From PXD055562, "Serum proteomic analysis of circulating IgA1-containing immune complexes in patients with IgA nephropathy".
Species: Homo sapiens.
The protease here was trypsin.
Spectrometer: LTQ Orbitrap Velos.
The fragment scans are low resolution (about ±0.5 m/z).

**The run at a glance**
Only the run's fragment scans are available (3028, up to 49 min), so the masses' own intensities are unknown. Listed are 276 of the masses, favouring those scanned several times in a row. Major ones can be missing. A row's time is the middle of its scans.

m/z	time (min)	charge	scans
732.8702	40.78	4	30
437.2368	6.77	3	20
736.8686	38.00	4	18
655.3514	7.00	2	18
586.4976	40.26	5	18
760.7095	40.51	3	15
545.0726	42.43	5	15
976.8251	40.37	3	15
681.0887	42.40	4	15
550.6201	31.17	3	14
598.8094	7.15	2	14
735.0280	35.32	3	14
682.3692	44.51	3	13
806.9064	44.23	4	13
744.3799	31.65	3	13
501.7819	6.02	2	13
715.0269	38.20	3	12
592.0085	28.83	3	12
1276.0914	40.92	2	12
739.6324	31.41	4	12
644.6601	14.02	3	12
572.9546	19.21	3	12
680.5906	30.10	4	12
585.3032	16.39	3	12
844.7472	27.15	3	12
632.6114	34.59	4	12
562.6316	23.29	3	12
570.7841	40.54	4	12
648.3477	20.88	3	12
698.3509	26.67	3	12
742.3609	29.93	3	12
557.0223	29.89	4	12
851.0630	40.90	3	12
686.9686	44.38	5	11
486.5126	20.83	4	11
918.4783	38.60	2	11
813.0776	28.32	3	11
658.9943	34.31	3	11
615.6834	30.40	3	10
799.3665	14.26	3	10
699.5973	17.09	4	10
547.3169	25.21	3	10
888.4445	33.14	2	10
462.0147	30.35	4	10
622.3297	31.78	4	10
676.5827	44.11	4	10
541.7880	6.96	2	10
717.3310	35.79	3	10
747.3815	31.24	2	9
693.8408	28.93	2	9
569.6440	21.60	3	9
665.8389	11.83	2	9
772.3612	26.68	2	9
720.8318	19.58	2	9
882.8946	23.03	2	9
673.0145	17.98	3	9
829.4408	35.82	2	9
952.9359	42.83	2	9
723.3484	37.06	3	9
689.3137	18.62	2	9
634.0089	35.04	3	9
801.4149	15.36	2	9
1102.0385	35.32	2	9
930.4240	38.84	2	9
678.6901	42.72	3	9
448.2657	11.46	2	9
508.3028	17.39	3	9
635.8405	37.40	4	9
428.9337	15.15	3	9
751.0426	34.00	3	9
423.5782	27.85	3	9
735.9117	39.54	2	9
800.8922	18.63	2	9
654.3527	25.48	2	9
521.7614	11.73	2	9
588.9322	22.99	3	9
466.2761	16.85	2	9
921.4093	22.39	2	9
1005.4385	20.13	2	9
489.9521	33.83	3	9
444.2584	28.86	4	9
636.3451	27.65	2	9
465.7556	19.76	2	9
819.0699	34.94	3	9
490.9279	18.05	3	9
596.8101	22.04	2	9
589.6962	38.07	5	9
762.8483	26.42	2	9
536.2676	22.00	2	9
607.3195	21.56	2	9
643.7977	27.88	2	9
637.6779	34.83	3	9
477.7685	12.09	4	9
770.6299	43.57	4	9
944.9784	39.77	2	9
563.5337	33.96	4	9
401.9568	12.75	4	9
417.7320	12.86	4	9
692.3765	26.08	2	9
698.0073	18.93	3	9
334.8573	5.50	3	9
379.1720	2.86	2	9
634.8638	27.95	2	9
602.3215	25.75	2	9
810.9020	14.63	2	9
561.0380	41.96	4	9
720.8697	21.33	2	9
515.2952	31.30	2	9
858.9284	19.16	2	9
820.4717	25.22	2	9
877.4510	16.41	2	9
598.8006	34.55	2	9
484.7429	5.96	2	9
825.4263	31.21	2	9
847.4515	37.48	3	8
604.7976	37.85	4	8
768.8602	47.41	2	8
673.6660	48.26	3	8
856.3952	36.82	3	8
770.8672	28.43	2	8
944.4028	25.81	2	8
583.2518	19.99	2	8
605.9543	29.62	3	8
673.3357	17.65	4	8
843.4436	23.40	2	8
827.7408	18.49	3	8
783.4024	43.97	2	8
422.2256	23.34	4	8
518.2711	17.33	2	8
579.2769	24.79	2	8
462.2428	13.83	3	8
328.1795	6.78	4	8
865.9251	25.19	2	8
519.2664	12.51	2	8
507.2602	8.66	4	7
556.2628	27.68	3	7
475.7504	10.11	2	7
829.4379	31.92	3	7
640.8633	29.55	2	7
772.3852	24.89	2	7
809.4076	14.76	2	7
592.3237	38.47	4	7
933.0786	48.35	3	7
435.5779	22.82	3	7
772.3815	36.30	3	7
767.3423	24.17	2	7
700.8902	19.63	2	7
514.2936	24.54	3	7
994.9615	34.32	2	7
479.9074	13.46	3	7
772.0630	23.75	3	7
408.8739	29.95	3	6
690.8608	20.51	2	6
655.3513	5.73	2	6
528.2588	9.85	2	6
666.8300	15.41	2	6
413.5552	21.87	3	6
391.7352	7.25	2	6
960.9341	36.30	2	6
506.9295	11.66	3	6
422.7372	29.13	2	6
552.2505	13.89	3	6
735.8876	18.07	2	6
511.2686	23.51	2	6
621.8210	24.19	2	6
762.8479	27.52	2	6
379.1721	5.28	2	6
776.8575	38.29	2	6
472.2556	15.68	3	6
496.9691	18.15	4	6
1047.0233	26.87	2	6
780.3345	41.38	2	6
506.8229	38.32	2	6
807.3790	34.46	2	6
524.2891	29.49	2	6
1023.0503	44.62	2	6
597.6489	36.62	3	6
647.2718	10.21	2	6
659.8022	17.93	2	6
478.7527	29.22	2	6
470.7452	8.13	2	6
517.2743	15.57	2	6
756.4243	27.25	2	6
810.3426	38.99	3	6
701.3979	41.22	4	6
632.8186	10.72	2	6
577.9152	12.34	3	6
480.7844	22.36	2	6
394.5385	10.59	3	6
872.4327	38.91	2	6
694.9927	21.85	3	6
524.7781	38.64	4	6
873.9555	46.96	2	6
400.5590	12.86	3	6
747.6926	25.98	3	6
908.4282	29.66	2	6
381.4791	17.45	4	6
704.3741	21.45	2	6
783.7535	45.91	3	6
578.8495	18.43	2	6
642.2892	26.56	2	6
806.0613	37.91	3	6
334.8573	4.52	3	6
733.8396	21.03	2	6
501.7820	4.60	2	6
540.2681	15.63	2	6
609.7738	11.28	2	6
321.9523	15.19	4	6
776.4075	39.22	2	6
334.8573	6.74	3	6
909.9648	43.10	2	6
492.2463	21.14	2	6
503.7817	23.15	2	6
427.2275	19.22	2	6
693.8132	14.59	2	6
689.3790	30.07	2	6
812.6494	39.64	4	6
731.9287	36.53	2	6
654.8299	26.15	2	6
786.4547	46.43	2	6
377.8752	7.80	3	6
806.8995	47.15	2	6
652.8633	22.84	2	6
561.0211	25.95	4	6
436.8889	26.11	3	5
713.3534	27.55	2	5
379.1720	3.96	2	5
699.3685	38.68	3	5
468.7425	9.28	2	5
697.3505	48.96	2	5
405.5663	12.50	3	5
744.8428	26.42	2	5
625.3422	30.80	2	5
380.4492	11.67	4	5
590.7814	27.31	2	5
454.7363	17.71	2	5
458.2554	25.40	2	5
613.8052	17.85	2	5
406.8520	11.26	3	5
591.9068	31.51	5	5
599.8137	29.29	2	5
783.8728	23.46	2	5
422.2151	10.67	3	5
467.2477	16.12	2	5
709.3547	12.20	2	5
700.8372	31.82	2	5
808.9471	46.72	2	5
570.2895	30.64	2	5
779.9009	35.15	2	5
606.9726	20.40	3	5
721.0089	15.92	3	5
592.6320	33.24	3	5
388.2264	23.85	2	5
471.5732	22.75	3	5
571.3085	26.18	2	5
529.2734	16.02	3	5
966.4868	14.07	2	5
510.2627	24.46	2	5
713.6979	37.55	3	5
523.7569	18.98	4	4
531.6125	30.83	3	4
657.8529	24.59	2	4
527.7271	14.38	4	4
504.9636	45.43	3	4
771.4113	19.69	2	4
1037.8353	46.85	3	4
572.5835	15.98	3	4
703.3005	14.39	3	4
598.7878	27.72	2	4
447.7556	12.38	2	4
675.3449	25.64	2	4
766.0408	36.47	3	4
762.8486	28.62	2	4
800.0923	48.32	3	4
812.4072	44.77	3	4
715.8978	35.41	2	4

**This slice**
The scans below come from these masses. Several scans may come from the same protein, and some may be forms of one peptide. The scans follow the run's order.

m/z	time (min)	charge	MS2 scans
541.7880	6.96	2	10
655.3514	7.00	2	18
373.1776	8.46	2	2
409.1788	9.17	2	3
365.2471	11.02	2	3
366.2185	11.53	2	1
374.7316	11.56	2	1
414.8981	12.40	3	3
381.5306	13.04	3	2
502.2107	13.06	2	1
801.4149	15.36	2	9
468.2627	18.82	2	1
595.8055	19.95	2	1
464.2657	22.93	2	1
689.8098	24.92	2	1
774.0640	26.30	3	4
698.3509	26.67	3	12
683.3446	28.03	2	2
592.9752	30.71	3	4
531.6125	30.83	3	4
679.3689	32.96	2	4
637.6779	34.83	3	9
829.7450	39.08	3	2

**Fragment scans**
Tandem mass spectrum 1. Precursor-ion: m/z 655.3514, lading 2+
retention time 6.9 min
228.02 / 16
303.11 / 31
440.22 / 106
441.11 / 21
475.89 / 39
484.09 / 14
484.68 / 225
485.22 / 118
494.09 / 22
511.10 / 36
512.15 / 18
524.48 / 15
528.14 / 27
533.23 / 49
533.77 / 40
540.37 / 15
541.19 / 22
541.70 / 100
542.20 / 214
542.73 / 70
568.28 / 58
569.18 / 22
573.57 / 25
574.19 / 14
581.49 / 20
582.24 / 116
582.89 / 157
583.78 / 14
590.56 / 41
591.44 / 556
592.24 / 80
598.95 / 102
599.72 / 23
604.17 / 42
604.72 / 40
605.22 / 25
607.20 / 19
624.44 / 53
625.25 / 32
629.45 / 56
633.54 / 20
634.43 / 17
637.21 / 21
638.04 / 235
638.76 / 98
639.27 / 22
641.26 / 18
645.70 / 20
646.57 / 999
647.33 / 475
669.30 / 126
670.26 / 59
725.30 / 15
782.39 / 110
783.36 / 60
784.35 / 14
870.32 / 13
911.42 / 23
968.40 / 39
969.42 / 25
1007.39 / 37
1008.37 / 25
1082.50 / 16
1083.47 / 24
Possible identities:
1) LNNGEITQHRK (confidence 99%)
From: C4b-binding protein alpha chain (C4BPA, P04003)
Fragment annotation: 303.11 = y2, 440.22 = y3, 441.11 = y3 iso1, 484.68 = y8(2+), 511.10 = b5-NH3, 528.14 = b5, 542.20 = y9(2+), 568.28 = y4, 569.18 = y4 iso1, 582.24 = b10(2+), 598.95 = y10(2+), 641.26 = b6, 646.57 = parent-H2O(2+), 669.30 = y5, 670.26 = y5 iso1, 782.39 = y6, 783.36 = y6 iso1, 911.42 = y7, 968.40 = y8, 969.42 = y8 iso1, 1007.39 = b9, 1008.37 = b9 iso1

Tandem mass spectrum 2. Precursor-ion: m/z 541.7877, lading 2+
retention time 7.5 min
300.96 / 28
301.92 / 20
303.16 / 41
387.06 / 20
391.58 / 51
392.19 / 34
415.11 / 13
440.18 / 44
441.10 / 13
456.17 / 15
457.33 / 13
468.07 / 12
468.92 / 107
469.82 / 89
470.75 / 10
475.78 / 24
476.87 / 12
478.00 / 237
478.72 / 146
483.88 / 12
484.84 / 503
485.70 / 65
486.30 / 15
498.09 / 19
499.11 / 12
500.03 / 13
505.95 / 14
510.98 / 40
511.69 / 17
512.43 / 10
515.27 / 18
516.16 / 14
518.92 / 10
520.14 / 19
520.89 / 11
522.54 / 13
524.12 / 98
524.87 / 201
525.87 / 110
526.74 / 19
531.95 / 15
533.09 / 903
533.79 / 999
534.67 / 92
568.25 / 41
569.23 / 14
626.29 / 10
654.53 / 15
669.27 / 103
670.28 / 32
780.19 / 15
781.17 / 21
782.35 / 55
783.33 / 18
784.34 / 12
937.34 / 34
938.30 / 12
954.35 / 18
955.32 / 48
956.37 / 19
Compared with scan 1, this peptide measures about 227.13 Da lighter. The peaks in common include scan 1's y2, y3, y4, y5, y6 and y8(2+). Moved by the same mass, divided by the ion's charge: that scan's b5 to 300.96 (b3 here), b10(2+) to 468.92 (b8(2+) here).
Possible identities:
1) NGEITQHRK (confidence 99%)
From: C4b-binding protein alpha chain (C4BPA, P04003)
Fragment annotation: 300.96 = b3, 303.16 = y2, 391.58 = y6(2+), 440.18 = y3, 441.10 = y3 iso1, 468.92 = b8(2+), 475.78 = y8-H2O(2+), 484.84 = y8(2+), 533.09 = parent-H2O(2+), 568.25 = y4, 569.23 = y4 iso1, 669.27 = y5, 670.28 = y5 iso1, 782.35 = y6, 783.33 = y6 iso1

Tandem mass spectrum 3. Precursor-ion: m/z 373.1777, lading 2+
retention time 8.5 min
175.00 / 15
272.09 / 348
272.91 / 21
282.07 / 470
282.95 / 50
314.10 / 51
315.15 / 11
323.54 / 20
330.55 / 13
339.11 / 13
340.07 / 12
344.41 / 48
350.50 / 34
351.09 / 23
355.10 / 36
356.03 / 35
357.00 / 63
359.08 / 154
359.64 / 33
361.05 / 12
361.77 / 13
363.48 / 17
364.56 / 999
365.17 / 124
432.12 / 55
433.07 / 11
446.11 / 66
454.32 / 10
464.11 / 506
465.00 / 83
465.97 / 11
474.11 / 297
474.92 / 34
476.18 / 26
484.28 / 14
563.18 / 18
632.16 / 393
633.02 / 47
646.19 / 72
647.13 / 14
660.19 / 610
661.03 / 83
Possible identities: unassigned

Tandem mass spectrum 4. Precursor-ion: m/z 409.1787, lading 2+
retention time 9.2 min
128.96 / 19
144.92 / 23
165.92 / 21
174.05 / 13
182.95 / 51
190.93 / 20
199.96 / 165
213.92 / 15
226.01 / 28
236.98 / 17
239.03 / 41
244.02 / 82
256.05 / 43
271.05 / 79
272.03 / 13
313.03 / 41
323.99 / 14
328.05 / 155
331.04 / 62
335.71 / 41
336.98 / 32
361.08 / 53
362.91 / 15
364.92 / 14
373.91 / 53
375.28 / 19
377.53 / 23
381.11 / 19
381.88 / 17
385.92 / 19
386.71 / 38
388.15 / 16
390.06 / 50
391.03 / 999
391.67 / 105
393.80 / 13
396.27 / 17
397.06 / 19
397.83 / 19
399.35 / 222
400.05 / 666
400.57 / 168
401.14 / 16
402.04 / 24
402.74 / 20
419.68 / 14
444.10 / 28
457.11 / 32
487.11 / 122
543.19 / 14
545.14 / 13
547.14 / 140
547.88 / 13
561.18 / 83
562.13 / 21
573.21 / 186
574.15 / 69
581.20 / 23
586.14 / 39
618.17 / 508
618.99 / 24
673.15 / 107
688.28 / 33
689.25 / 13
Possible identities:
1) GSSVIHCD (confidence 98%)
From: C4b-binding protein alpha chain (C4BPA, P04003)
Fragment annotation: 144.92 = b2, 244.02 = y4(2+), 313.03 = b4-H2O, 328.05 = y6-H2O(2+), 331.04 = b4, 373.91 = y3, 400.05 = parent-H2O(2+), 444.10 = b5, 487.11 = y4, 581.20 = b6, 586.14 = y5, 673.15 = y6

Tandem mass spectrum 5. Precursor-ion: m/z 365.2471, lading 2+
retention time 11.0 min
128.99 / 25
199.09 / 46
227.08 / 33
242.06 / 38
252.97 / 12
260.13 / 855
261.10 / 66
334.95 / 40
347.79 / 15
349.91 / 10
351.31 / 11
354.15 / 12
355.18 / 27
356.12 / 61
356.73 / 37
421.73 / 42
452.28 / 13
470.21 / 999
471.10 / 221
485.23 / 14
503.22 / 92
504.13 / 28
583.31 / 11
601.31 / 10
Possible identities:
1) ILGSVLK (confidence 40%)
2) LLGSVLK (confidence 40%)
3) anything else (confidence 20%)
These differ only by I and L, which have the same mass.
From: Sodium-dependent phosphate transport protein 2B (SLC34A2, O95436) (or a close relative)
Fragment annotation (first sequence): 128.99 = y1-H2O, 199.09 = a2, 227.08 = b2, 242.06 = y2-H2O, 260.13 = y2, 356.12 = parent-H2O(2+), 470.21 = b5, 471.10 = b5 iso1, 503.22 = y5, 504.13 = y5 iso1, 583.31 = b6

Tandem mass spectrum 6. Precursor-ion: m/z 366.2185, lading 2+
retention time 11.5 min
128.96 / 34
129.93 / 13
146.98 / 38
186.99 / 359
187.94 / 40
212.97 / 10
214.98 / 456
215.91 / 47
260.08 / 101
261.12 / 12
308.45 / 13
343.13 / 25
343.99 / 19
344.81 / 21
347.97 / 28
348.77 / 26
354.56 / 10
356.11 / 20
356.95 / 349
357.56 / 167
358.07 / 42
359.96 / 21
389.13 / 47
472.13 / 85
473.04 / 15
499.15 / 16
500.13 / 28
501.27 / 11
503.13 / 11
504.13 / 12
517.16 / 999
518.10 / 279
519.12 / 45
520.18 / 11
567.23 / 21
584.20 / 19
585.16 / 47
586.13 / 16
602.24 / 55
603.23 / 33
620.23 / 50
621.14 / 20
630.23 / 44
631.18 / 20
Possible identities:
1) TGIAEIK (confidence 20%)
2) ELASALK (confidence 10%)
3) anything else (confidence 70%)
Another sequence also explains some of the peaks.
Fragment annotation (first sequence): 128.96 = y1-H2O, 146.98 = y1, 260.08 = y2, 343.13 = b4, 356.95 = parent-H2O(2+), 389.13 = y3, 472.13 = b5, 473.04 = b5 iso1, 567.23 = b6-H2O, 585.16 = b6, 586.13 = b6 iso1, 630.23 = y6, 631.18 = y6 iso1

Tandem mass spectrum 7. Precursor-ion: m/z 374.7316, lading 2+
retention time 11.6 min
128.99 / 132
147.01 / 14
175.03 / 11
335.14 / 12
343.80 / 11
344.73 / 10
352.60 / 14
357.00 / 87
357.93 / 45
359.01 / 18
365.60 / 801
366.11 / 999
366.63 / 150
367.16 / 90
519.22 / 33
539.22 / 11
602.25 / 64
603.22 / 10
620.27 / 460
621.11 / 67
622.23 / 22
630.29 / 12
Possible identities:
1) KTGTTLK (confidence 90%)
From: C4b-binding protein alpha chain (C4BPA, P04003)
Fragment annotation: 128.99 = y1-H2O, 147.01 = y1, 366.11 = parent-H2O(2+), 519.22 = y5, 620.27 = y6, 621.11 = y6 iso1

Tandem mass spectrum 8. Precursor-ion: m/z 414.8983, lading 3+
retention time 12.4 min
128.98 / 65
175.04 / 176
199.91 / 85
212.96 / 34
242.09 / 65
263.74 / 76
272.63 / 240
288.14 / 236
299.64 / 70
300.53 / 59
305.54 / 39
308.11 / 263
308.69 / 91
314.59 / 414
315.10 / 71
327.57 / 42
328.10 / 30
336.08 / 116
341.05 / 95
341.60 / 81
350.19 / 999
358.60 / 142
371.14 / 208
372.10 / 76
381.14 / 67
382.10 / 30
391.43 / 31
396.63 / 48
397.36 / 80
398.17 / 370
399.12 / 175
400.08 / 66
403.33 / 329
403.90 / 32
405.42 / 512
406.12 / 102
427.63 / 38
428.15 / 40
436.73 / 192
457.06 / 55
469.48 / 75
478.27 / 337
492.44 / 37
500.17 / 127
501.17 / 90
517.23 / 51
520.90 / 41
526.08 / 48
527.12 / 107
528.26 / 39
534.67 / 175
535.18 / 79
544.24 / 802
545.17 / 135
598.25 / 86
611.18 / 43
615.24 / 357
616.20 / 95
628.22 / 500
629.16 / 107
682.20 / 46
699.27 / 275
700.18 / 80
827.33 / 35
Possible identities:
1) SLGLEDPSRLR (confidence 95%)
From: DDB1- and CUL4-associated factor 6 (DCAF6, Q58WW2)
Fragment annotation: 175.04 = y1, 288.14 = y2, 308.11 = b6(2+), 314.59 = y5(2+), 371.14 = b4, 436.73 = y7(2+), 478.27 = b9(2+), 500.17 = b5, 534.67 = b10(2+), 615.24 = b6, 616.20 = b6 iso1, 628.22 = y5, 629.16 = y5 iso1

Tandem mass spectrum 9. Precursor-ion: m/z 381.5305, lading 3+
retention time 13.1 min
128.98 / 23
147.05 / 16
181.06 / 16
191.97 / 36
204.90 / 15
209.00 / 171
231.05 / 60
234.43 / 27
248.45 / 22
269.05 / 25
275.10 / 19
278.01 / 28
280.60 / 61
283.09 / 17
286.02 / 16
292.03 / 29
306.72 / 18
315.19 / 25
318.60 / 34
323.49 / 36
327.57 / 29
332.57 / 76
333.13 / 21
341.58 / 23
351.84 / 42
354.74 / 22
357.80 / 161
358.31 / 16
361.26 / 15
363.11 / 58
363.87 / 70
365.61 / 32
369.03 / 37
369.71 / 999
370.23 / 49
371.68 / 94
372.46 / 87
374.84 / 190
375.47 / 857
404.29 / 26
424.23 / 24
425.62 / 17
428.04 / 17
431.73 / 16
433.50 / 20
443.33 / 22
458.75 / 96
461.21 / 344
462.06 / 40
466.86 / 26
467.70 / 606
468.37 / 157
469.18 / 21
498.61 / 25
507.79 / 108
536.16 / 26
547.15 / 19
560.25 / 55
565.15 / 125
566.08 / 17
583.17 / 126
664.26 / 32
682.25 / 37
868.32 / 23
Possible identities:
1) AHSCPSVWKK (confidence 99%)
From: Vitamin K-dependent protein S (PROS1, P07225)
Fragment annotation: 209.00 = b2, 231.05 = y3(2+), 280.60 = y4(2+), 292.03 = b6(2+), 341.58 = b7(2+), 357.80 = y9(3+), 375.47 = parent-H2O(3+), 424.23 = y7(2+), 458.75 = y8-H2O(2+), 461.21 = y3, 462.06 = y3 iso1, 467.70 = y8(2+), 536.16 = y9(2+), 560.25 = y4, 565.15 = b6-H2O, 566.08 = b6-H2O iso1, 583.17 = b6, 664.26 = b7-H2O, 682.25 = b7, 868.32 = b8

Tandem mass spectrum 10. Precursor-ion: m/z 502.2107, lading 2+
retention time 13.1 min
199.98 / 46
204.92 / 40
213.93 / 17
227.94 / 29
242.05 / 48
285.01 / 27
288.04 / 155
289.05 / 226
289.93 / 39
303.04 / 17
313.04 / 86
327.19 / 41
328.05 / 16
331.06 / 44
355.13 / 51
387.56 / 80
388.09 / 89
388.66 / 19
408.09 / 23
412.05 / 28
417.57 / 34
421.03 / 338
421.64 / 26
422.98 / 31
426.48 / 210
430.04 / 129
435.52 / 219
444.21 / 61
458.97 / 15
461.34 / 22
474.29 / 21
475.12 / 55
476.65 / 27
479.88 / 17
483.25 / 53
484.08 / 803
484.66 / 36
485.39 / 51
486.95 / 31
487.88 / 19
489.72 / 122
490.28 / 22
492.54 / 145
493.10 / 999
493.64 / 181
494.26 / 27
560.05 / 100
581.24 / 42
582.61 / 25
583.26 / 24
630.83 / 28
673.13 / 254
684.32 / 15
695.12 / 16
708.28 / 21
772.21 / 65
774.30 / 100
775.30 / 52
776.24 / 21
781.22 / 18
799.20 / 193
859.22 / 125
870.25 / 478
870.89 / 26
Compared with scan 4, this peptide measures about 186.06 Da heavier. Recurring here: that scan's b4, b5 and b6. Shifted by that mass: that scan's y3 to 560.05 (y5 here), y4 to 673.13 (y6 here), y5 to 772.21 (y7 here), y6 to 859.22 (y8 here).
Possible identities:
1) GSSVIHCDAD (confidence 99%)
From: C4b-binding protein alpha chain (C4BPA, P04003)
Fragment annotation: 204.92 = y2, 213.93 = b3-H2O, 313.04 = b4-H2O, 331.06 = b4, 421.03 = y8-H2O(2+), 422.98 = y4, 430.04 = y8(2+), 435.52 = b9(2+), 444.21 = b5, 493.10 = parent-H2O(2+), 560.05 = y5, 581.24 = b6, 673.13 = y6, 772.21 = y7, 781.22 = b8-H2O, 799.20 = b8, 859.22 = y8, 870.25 = b9

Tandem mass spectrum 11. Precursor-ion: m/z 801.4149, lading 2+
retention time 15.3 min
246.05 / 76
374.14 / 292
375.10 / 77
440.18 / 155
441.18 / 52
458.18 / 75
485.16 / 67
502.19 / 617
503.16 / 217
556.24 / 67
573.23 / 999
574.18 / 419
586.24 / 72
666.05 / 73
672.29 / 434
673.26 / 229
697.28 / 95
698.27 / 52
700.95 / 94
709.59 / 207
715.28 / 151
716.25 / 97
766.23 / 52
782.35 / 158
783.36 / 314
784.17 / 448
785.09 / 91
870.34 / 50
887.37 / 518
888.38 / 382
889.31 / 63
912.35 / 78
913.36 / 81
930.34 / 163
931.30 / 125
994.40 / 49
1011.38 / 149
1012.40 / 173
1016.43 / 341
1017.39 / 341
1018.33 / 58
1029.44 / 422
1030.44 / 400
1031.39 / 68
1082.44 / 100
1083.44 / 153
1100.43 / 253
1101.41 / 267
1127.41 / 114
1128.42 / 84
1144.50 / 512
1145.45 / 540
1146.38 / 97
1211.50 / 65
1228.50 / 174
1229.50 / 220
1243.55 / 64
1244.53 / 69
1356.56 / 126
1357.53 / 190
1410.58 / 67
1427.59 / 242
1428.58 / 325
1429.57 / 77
Possible identities: no peptide assigned

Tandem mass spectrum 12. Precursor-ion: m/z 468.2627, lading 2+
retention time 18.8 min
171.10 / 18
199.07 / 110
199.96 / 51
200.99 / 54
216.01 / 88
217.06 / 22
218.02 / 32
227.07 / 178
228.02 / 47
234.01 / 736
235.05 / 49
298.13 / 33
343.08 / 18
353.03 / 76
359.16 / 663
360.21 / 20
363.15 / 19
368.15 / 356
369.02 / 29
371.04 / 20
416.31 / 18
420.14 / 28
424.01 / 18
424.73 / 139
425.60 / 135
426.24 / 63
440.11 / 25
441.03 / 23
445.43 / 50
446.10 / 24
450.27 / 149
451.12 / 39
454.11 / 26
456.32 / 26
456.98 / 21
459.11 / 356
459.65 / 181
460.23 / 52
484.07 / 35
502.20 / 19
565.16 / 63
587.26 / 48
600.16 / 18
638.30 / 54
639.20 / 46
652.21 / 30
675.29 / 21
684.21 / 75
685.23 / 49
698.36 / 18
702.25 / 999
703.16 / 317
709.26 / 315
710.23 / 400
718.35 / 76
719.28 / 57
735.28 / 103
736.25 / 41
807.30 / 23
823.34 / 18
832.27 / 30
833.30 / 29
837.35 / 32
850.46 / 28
Possible identities:
1) LLAFQESK (confidence 90%)
From: C4b-binding protein beta chain (C4BPB, P20851)
Fragment annotation: 199.07 = a2, 216.01 = y2-H2O, 227.07 = b2, 234.01 = y2, 298.13 = b3, 363.15 = y3, 459.11 = parent-H2O(2+), 638.30 = y5, 684.21 = b6-H2O, 702.25 = b6, 703.16 = b6 iso1, 709.26 = y6

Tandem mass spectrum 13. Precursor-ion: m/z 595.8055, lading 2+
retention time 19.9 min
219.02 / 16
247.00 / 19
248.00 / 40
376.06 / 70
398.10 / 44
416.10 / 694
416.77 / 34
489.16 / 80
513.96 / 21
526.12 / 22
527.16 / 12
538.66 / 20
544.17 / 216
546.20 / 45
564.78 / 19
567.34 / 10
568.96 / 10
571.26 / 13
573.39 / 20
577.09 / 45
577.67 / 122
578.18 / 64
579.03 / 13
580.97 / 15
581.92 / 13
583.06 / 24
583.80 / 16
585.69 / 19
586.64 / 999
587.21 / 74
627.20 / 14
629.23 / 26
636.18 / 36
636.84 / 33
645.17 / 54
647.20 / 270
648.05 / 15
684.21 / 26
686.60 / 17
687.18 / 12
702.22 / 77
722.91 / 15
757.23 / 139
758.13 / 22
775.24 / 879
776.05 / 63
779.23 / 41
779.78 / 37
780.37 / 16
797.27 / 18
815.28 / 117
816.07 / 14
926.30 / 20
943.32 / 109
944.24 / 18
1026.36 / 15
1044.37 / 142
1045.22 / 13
Possible identities: no confident match

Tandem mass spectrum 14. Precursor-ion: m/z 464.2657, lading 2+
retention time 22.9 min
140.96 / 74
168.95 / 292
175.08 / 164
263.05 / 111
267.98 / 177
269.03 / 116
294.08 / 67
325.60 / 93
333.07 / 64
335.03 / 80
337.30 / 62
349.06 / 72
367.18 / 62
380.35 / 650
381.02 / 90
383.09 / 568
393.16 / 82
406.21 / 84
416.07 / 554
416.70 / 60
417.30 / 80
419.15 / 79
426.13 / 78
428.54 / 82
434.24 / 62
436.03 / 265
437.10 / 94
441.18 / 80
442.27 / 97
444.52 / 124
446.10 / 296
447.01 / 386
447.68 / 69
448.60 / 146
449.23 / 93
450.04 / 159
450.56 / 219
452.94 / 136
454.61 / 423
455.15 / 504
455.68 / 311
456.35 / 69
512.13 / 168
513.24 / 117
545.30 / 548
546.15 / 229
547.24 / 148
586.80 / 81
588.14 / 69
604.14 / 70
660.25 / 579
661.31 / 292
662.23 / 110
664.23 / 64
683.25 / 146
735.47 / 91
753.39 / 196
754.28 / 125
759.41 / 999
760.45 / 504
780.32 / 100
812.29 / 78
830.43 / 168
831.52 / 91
Possible identities:
1) PAVDEKLR (confidence 99%)
From: Apolipoprotein C-II (APOC2, P02655)
Fragment annotation: 140.96 = a2, 168.95 = b2, 175.08 = y1, 267.98 = b3, 380.35 = y6(2+), 383.09 = b4, 416.07 = y3, 455.15 = parent-H2O(2+), 512.13 = b5, 545.30 = y4, 546.15 = y4 iso1, 660.25 = y5, 661.31 = y5 iso1, 753.39 = b7, 754.28 = b7 iso1, 759.41 = y6, 760.45 = y6 iso1, 812.29 = y7-H2O, 830.43 = y7, 831.52 = y7 iso1

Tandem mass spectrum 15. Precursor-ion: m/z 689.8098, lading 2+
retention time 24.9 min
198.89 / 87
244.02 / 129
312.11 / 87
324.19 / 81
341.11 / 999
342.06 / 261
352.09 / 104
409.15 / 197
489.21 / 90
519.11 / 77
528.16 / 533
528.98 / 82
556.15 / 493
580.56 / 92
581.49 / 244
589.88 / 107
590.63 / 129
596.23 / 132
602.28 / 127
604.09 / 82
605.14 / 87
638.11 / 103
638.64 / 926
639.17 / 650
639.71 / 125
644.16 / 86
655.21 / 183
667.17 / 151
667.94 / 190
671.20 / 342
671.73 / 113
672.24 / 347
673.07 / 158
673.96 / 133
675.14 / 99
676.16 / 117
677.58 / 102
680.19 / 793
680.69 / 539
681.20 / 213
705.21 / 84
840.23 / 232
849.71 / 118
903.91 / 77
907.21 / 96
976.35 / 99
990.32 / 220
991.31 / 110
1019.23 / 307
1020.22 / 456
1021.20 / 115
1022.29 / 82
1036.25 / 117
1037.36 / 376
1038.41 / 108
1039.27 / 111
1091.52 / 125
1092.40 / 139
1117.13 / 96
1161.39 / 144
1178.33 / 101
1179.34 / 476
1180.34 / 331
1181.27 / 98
Possible identities:
1) TPSCGDICNFPPK (confidence 99%)
From: C4b-binding protein alpha chain (C4BPA, P04003)
Fragment annotation: 198.89 = b2, 244.02 = y2, 341.11 = y3, 590.63 = y11(2+), 602.28 = y5, 639.17 = y12(2+), 680.69 = parent-H2O(2+), 705.21 = y6, 990.32 = y9, 991.31 = y9 iso1, 1020.22 = b10-H2O, 1021.20 = b10-H2O iso1

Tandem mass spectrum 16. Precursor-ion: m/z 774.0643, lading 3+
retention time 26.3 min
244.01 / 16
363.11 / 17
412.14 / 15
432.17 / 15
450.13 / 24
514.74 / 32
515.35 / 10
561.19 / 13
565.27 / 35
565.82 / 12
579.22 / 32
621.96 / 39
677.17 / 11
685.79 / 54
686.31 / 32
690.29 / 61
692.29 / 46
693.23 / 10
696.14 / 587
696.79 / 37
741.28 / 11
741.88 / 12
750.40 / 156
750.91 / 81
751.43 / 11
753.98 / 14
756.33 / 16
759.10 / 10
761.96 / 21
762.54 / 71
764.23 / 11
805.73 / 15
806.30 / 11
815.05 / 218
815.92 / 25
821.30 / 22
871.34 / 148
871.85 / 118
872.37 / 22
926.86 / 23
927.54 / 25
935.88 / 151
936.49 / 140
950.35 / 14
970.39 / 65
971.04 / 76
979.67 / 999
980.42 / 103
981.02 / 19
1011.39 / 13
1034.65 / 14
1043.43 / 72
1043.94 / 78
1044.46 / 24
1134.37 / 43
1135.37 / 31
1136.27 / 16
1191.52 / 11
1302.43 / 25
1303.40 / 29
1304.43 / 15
Possible identities:
1) AYKSELEEQLTPVAEETRAR (confidence 99%)
From: Apolipoprotein E (APOE, P02649)
Fragment annotation: 450.13 = b4, 514.74 = y9(2+), 565.27 = y10(2+), 579.22 = b5, 621.96 = y11(2+), 685.79 = y12(2+), 692.29 = b6, 693.23 = b6 iso1, 750.40 = y13(2+), 815.05 = y14(2+), 821.30 = b7, 871.34 = y15(2+), 935.88 = y16(2+), 979.67 = y17(2+), 1043.94 = y18(2+)

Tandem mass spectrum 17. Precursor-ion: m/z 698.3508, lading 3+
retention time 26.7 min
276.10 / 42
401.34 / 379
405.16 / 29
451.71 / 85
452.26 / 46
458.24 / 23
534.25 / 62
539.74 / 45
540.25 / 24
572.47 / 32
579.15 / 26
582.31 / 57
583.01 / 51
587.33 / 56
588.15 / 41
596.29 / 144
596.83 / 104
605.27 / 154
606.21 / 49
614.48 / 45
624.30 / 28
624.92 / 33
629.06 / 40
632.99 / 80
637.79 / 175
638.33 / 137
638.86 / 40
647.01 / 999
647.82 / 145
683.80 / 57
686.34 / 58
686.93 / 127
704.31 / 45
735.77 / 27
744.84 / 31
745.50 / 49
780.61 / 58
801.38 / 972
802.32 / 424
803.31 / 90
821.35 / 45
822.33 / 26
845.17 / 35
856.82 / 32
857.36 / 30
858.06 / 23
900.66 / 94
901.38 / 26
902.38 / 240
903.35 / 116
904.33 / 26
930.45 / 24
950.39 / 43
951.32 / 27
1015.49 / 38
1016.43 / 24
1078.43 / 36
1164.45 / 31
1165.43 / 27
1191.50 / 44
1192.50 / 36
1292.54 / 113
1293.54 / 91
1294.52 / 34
Compared with scan 16, this peptide measures about 227.14 Da lighter. Recurring here: scan 16's b5 and b7. Moved by the same mass, divided by the ion's charge: scan 16's y9(2+) to 401.34 (y7(2+) here), y10(2+) to 451.71 (y8(2+) here), y12(2+) to 572.47 (y10(2+) here).
Possible identities:
1) AYKSELEEQLTPVAEETR (confidence 99%)
From: Apolipoprotein E (APOE, P02649)
Fragment annotation: 276.10 = y2, 401.34 = y7(2+), 405.16 = y3, 451.71 = y8(2+), 534.25 = y4, 539.74 = b9(2+), 572.47 = y10(2+), 579.15 = b5, 596.29 = b10(2+), 605.27 = y5, 606.21 = y5 iso1, 637.79 = b11-H2O(2+), 647.01 = b11(2+), 704.31 = y6, 744.84 = b13(2+), 780.61 = b14(2+), 801.38 = y7, 802.32 = y7 iso1, 821.35 = b7, 900.66 = b16-H2O(2+), 902.38 = y8, 903.35 = y8 iso1, 950.39 = b8, 951.32 = b8 iso1, 1015.49 = y9, 1016.43 = y9 iso1, 1078.43 = b9, 1191.50 = b10, 1192.50 = b10 iso1, 1292.54 = b11, 1293.54 = b11 iso1

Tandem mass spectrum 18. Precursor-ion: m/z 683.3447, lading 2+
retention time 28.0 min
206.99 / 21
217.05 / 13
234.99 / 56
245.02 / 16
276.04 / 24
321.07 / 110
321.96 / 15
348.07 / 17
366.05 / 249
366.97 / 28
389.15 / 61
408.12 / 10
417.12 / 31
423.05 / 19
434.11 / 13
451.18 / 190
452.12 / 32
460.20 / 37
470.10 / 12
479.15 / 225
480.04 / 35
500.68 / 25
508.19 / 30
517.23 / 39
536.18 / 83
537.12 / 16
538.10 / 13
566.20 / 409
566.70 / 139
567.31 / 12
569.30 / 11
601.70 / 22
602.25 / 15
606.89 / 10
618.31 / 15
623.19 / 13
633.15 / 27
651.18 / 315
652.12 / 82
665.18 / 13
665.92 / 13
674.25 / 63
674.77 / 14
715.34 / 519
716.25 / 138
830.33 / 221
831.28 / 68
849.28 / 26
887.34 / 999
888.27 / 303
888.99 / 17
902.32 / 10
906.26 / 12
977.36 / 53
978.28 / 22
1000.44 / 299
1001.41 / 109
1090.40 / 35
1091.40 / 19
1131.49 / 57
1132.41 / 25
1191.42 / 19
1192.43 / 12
Possible identities:
1) ICATFDTPNAKGK (confidence 90%)
From: Netrin receptor UNC5D (UNC5D, Q6UXZ4)
Fragment annotation: 389.15 = b4, 508.19 = a5, 517.23 = y5, 536.18 = b5, 537.12 = b5 iso1, 566.20 = y11-H2O(2+), 633.15 = b6-H2O, 651.18 = b6, 652.12 = b6 iso1, 674.25 = parent-H2O(2+), 715.34 = y7, 716.25 = y7 iso1, 830.33 = y8, 849.28 = b8, 977.36 = y9, 978.28 = y9 iso1, 1131.49 = y11-H2O

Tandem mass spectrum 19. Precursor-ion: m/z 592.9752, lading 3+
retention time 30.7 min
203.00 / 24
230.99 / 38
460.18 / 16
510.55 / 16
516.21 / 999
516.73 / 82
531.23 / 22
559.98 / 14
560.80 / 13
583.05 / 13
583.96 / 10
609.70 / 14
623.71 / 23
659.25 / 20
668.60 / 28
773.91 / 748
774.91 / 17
Possible identities:
1) VMPICLPSKNYAEVGR (confidence 90%)
From: Haptoglobin-related protein (HPR, P00739)
Fragment annotation: 203.00 = a2, 230.99 = b2, 516.73 = y14(3+), 531.23 = y5, 623.71 = b11(2+), 659.25 = b12(2+), 668.60 = y12(2+), 773.91 = y14(2+)

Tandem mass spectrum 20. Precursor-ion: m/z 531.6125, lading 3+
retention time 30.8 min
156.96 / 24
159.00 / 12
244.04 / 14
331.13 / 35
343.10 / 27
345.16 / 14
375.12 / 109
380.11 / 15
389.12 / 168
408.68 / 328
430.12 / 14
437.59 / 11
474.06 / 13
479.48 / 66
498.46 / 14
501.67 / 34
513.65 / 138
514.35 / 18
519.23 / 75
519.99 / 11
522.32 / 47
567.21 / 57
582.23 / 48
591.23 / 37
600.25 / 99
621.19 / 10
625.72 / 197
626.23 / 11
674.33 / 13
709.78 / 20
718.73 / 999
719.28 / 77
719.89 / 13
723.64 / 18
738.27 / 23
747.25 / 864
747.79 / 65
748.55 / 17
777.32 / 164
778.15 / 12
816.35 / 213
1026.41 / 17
Possible identities:
1) VGWSHPLPQCEIVK (confidence 99%)
From: C4b-binding protein alpha chain (C4BPA, P04003)
Fragment annotation: 156.96 = b2, 159.00 = imm W, 343.10 = b3, 389.12 = b7(2+), 408.68 = y7(2+), 430.12 = b4, 479.48 = y12(3+), 501.67 = b9(2+), 513.65 = y9(2+), 567.21 = b5, 582.23 = y10(2+), 591.23 = y5, 625.72 = y11(2+), 718.73 = y12(2+), 719.28 = y6, 738.27 = y13-H2O(2+), 747.25 = y13(2+), 777.32 = b7, 778.15 = b7 iso1, 816.35 = y7

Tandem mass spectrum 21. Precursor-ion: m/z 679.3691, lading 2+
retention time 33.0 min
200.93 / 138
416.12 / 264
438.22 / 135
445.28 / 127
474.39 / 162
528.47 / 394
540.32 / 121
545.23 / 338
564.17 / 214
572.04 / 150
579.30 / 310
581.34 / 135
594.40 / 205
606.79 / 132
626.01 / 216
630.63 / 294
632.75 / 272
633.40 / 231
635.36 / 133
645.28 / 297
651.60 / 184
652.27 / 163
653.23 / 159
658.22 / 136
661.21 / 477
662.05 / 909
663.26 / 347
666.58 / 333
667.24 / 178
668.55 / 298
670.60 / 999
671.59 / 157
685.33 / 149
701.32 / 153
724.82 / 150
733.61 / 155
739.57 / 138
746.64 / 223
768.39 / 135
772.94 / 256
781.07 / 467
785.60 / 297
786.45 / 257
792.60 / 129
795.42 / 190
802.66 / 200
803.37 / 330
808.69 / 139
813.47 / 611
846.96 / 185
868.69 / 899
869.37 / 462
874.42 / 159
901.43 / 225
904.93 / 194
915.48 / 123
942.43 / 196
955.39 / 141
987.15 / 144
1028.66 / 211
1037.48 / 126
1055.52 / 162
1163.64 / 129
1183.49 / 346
Possible identities:
1) LSEILESLGSPGR (confidence 99%)
From: Cilia- and flagella-associated protein 54 (CFAP54, Q96N23)
Fragment annotation: 200.93 = b2, 416.12 = y4, 579.30 = y11(2+), 667.24 = b6-H2O, 670.60 = parent-H2O(2+), 685.33 = b6, 915.48 = y9, 942.43 = b9, 1028.66 = y10, 1183.49 = b12

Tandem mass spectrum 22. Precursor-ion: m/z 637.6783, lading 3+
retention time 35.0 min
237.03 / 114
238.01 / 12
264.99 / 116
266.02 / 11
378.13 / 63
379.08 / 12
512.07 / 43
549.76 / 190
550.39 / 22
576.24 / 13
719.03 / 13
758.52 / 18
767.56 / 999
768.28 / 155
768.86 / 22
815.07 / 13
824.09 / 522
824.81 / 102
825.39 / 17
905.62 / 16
Possible identities:
1) TYLPAVDEKLRDLYSK (confidence 90%)
From: Apolipoprotein C-II (APOC2, P02655)
Fragment annotation: 237.03 = a2, 264.99 = b2, 378.13 = b3, 379.08 = b3 iso1, 549.76 = y14(3+), 767.56 = y13(2+), 824.09 = y14(2+)

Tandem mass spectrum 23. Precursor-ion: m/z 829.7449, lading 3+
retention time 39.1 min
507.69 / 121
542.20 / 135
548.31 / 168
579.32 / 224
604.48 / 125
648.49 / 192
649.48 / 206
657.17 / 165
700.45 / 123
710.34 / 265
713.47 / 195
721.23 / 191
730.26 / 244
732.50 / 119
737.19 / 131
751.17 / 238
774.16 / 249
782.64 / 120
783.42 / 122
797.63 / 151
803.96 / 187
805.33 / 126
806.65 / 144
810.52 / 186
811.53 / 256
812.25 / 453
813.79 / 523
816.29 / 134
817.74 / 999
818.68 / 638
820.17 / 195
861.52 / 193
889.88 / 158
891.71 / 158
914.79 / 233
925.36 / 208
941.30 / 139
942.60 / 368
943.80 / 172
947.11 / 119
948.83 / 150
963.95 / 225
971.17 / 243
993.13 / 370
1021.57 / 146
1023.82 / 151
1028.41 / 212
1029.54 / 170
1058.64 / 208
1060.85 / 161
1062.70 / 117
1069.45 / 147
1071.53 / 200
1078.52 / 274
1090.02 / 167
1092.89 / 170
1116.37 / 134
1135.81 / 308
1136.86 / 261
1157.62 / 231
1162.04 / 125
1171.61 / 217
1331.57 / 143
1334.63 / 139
Possible identities:
1) GMTRPLSTLISSSQSCQYTLDAK (confidence 90%)
From: Apolipoprotein B-100 (APOB, P04114)
Fragment annotation: 579.32 = b11(2+), 710.34 = y6, 730.26 = b14(2+), 774.16 = b15(2+), 941.30 = y8, 971.17 = b18(2+), 1021.57 = b19(2+) or y19(2+), 1028.41 = y9, 1029.54 = y9 iso1, 1135.81 = b21(2+), 1157.62 = b11, 1331.57 = b13

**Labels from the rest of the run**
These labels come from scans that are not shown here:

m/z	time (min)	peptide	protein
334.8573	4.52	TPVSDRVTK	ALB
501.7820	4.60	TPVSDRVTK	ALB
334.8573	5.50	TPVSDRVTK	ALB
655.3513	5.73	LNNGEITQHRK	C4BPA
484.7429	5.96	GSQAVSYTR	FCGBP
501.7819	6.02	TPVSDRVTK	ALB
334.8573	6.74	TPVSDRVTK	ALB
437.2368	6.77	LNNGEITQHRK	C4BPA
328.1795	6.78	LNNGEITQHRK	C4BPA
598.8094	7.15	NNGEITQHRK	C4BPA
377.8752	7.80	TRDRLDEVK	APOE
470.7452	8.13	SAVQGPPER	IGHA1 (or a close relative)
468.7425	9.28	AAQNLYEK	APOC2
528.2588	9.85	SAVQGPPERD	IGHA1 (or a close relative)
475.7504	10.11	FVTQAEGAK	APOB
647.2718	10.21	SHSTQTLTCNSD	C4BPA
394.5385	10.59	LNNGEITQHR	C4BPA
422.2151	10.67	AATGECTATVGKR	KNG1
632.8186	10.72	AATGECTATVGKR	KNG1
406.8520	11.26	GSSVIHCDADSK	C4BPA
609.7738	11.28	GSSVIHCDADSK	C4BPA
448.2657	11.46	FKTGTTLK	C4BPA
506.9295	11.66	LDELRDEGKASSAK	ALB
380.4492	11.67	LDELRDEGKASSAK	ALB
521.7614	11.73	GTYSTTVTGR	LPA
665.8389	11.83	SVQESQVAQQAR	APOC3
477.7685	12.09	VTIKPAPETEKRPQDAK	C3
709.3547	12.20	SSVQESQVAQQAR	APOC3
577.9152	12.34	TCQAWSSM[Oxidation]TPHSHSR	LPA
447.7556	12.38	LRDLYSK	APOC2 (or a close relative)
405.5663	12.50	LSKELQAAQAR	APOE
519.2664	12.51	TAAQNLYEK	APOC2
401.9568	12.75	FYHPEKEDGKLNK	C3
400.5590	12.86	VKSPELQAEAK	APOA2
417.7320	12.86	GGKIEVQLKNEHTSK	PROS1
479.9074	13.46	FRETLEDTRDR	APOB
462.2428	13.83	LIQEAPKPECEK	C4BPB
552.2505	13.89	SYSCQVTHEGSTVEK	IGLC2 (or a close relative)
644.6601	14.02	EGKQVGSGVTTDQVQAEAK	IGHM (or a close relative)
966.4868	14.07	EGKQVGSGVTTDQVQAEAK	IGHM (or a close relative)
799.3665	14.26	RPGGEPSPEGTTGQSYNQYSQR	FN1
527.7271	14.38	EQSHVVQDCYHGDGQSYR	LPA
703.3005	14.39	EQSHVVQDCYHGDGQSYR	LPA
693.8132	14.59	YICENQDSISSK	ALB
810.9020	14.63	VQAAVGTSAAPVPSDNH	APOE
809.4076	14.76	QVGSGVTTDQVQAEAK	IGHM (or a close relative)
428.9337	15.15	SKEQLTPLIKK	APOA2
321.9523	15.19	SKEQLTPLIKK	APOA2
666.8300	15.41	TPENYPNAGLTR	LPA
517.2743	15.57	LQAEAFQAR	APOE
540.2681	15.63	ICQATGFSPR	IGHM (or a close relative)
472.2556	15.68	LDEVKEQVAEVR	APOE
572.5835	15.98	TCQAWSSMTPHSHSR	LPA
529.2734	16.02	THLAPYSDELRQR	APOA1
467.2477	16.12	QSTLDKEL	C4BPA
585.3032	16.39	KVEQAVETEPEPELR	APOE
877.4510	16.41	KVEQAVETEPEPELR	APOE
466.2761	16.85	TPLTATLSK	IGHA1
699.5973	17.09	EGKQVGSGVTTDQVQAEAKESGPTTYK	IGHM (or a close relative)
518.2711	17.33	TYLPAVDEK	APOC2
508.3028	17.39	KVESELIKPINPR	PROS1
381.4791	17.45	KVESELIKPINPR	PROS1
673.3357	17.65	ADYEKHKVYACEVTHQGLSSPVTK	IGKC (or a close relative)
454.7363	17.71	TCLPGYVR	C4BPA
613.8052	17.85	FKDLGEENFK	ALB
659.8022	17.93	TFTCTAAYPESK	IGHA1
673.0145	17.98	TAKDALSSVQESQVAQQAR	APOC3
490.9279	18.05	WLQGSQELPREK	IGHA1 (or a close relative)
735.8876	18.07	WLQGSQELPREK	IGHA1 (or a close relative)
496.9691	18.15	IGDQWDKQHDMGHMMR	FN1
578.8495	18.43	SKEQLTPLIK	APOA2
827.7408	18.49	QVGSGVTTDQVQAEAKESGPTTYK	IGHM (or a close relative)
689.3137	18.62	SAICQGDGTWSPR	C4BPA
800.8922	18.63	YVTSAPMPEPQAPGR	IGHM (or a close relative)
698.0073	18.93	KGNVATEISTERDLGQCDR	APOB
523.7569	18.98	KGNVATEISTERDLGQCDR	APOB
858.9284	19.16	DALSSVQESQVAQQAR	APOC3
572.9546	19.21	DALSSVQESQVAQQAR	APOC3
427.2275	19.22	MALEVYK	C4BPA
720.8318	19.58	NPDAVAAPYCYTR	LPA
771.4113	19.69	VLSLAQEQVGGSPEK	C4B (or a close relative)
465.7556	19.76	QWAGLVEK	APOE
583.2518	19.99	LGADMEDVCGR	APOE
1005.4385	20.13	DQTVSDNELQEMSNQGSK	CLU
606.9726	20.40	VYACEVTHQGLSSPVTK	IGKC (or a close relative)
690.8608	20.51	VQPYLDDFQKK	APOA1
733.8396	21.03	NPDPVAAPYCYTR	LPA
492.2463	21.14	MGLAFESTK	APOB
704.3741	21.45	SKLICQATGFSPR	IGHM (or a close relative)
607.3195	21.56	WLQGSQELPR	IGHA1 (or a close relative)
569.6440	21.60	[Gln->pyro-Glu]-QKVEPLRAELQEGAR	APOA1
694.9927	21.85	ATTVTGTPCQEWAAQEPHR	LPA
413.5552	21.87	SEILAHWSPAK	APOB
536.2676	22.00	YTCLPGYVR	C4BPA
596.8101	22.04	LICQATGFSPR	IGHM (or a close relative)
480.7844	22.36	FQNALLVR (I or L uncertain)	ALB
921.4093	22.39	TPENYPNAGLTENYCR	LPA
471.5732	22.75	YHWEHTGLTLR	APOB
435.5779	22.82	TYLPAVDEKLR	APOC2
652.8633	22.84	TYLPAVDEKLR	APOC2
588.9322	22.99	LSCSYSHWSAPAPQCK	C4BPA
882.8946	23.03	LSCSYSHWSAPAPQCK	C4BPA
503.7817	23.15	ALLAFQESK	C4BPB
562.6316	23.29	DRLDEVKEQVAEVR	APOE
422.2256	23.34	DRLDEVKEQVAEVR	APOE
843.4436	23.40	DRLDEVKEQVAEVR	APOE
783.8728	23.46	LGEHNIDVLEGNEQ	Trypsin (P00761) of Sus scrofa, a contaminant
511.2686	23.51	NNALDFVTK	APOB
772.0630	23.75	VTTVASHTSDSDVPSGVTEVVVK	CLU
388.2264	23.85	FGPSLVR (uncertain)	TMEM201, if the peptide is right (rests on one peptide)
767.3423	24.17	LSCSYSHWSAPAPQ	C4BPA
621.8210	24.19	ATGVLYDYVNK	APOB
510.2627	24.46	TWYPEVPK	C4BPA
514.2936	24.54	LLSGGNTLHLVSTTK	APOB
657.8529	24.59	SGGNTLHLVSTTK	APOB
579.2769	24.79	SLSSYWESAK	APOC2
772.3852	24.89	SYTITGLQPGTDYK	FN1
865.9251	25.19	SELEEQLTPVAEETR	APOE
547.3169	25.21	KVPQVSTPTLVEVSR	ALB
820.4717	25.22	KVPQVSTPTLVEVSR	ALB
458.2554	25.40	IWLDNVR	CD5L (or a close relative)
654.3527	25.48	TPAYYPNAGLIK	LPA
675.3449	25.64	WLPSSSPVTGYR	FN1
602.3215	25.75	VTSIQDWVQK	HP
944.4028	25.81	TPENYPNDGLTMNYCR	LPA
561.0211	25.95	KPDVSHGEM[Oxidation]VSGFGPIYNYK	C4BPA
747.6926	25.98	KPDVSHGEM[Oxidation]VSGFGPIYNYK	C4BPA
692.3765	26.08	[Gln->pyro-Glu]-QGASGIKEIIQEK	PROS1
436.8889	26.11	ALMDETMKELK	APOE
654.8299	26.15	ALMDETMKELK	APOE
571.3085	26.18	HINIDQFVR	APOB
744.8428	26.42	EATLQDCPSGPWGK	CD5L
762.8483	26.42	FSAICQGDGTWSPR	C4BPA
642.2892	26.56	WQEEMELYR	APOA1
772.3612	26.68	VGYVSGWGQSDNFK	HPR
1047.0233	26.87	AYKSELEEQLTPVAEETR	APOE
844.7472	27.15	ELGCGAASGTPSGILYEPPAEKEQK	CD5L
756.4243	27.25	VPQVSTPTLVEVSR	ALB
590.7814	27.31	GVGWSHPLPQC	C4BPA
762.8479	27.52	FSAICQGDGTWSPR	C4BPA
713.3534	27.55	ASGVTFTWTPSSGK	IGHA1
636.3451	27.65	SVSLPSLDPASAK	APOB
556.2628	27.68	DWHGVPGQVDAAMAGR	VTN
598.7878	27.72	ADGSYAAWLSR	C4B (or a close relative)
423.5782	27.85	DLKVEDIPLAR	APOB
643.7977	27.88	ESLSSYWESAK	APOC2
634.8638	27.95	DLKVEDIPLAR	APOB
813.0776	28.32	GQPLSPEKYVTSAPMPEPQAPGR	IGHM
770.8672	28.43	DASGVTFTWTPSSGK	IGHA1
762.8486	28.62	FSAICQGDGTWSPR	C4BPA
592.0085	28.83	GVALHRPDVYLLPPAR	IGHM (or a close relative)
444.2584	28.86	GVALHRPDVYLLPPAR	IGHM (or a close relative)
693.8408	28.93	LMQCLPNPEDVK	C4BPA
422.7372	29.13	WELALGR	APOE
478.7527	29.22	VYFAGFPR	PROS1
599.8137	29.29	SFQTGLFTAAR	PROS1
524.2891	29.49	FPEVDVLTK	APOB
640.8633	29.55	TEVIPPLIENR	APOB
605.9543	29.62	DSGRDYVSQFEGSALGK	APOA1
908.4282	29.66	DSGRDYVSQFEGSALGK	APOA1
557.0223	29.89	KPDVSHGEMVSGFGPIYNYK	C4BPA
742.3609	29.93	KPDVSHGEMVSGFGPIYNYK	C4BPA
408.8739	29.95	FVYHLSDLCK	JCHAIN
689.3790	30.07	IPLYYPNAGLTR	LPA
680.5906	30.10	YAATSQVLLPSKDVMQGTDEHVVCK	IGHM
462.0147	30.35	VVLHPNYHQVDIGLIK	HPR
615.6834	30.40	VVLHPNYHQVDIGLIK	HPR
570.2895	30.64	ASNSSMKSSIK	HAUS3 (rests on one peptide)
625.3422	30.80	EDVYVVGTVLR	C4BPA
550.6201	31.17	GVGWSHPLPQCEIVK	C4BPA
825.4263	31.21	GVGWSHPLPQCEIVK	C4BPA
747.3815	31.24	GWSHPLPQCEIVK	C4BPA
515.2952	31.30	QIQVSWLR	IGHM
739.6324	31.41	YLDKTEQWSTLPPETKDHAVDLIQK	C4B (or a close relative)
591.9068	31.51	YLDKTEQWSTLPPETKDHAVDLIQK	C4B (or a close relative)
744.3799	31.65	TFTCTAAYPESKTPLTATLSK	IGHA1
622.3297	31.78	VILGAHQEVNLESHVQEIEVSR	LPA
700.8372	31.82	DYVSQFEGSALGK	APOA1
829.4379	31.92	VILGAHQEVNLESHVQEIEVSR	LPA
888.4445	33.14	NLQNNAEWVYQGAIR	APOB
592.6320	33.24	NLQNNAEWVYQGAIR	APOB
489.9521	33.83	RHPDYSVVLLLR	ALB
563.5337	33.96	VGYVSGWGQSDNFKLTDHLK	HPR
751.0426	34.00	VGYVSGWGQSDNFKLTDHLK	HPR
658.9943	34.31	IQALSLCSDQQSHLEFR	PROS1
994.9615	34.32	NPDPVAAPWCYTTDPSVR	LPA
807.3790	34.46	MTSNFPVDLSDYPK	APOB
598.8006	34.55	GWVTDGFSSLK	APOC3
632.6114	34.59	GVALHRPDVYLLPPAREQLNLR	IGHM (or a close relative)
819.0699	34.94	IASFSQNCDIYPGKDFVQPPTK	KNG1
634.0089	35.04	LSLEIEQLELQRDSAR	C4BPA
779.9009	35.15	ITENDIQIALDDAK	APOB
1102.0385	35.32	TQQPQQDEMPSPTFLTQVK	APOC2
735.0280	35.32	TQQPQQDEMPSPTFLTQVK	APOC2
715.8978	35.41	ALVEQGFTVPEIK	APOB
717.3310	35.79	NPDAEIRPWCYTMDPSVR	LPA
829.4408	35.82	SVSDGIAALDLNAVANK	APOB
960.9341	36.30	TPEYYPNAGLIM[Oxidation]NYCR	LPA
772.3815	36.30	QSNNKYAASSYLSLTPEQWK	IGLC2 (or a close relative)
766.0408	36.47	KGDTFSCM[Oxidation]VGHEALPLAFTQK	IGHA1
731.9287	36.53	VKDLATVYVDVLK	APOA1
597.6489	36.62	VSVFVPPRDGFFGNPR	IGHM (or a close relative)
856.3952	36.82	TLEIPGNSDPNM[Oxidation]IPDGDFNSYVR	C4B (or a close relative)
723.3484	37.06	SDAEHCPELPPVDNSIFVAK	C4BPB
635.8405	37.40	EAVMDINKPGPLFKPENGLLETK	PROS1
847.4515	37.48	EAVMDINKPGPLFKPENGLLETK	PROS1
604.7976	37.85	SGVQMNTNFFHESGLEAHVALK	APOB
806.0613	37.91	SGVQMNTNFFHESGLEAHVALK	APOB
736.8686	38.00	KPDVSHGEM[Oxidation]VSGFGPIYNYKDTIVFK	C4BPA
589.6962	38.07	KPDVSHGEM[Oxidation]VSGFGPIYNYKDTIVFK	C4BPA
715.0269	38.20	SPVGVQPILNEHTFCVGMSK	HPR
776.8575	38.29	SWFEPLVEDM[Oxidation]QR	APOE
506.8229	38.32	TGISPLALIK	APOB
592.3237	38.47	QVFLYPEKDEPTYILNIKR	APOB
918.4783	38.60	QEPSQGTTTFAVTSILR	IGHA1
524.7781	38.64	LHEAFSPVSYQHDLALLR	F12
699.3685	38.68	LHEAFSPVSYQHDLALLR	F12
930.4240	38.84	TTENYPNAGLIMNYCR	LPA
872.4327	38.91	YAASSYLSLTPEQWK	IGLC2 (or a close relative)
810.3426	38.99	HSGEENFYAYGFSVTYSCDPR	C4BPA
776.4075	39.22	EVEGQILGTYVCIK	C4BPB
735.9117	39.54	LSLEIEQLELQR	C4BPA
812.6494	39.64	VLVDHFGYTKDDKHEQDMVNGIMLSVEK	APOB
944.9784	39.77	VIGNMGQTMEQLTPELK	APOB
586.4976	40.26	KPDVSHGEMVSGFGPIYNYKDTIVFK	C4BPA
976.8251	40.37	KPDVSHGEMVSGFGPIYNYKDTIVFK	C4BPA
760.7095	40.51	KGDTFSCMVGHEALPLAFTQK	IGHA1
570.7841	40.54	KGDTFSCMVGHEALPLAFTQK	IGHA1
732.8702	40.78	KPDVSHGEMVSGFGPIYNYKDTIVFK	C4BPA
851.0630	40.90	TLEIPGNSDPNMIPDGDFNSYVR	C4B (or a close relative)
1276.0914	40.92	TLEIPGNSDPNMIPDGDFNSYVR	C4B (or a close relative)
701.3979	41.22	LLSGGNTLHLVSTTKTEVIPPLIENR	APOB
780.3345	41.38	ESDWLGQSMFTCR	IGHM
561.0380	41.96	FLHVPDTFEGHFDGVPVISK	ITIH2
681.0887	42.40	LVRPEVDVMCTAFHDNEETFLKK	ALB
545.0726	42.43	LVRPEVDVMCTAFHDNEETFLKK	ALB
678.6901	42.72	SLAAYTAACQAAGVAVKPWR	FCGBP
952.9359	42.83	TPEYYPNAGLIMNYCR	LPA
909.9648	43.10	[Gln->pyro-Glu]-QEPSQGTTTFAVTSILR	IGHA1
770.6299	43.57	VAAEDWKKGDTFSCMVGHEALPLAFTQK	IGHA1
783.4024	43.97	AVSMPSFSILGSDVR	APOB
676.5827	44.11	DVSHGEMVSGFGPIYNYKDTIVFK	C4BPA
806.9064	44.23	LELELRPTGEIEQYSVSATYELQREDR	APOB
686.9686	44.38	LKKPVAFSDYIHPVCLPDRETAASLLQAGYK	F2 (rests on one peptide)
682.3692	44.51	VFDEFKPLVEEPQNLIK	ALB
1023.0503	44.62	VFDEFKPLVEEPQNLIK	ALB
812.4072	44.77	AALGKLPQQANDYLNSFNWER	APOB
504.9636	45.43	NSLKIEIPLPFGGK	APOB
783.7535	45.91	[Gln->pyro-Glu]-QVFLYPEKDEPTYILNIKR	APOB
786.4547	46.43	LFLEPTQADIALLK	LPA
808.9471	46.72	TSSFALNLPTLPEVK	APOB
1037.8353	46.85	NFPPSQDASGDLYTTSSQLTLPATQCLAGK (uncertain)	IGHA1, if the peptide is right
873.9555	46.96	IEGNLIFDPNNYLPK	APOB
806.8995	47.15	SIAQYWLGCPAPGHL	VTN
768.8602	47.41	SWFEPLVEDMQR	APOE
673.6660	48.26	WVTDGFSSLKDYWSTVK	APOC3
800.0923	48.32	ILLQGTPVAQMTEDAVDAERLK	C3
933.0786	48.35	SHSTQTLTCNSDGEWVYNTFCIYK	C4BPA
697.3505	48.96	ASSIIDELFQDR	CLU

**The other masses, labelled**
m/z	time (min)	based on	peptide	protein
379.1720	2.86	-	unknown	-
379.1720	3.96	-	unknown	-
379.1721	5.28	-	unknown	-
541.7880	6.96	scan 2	NGEITQHRK	C4BPA
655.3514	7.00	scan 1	LNNGEITQHRK	C4BPA
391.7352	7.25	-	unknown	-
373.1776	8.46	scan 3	unknown	-
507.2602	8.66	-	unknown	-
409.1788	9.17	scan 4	GSSVIHCD	C4BPA
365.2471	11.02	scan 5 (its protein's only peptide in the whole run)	ILGSVLK (I or L uncertain)	SLC34A2 (or a close relative) (rests on one peptide)
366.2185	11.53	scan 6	TGIAEIK (only a guess)	-
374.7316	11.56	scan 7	KTGTTLK	C4BPA
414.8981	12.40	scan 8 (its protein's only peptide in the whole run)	SLGLEDPSRLR	DCAF6 (rests on one peptide)
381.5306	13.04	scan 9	AHSCPSVWKK	PROS1
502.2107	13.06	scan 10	GSSVIHCDAD	C4BPA
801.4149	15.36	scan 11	unknown	-
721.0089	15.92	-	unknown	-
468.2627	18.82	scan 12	LLAFQESK	C4BPB
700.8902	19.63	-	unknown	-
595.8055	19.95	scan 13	unknown	-
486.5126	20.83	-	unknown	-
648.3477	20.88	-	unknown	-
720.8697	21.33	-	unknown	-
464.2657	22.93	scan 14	PAVDEKLR	APOC2
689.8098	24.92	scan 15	TPSCGDICNFPPK	C4BPA
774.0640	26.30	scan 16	AYKSELEEQLTPVAEETRAR	APOE
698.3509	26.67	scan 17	AYKSELEEQLTPVAEETR	APOE
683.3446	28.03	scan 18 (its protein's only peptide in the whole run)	ICATFDTPNAKGK	UNC5D (rests on one peptide)
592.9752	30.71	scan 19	VMPICLPSKNYAEVGR	HPR
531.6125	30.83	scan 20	VGWSHPLPQCEIVK	C4BPA
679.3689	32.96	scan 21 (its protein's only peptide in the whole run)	LSEILESLGSPGR	CFAP54 (rests on one peptide)
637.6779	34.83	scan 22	TYLPAVDEKLRDLYSK	APOC2
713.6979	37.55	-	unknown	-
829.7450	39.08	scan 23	GMTRPLSTLISSSQSCQYTLDAK	APOB

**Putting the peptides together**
- Scans 1, 2, 4, 7, 10, 15 and 20: 7 peptides of C4b-binding protein alpha chain (C4BPA, P04003). These scans cover residues 72-78, 161-174, 275-284, 370-380 and 419-431 of its 597 residues.
- Scans 14 and 22: 2 peptides of Apolipoprotein C-II (APOC2, P02655). These scans cover residues 62-77 of its 101 residues.
- Scans 16 and 17: 2 peptides of Apolipoprotein E (APOE, P02649). These scans cover residues 91-110 of its 317 residues.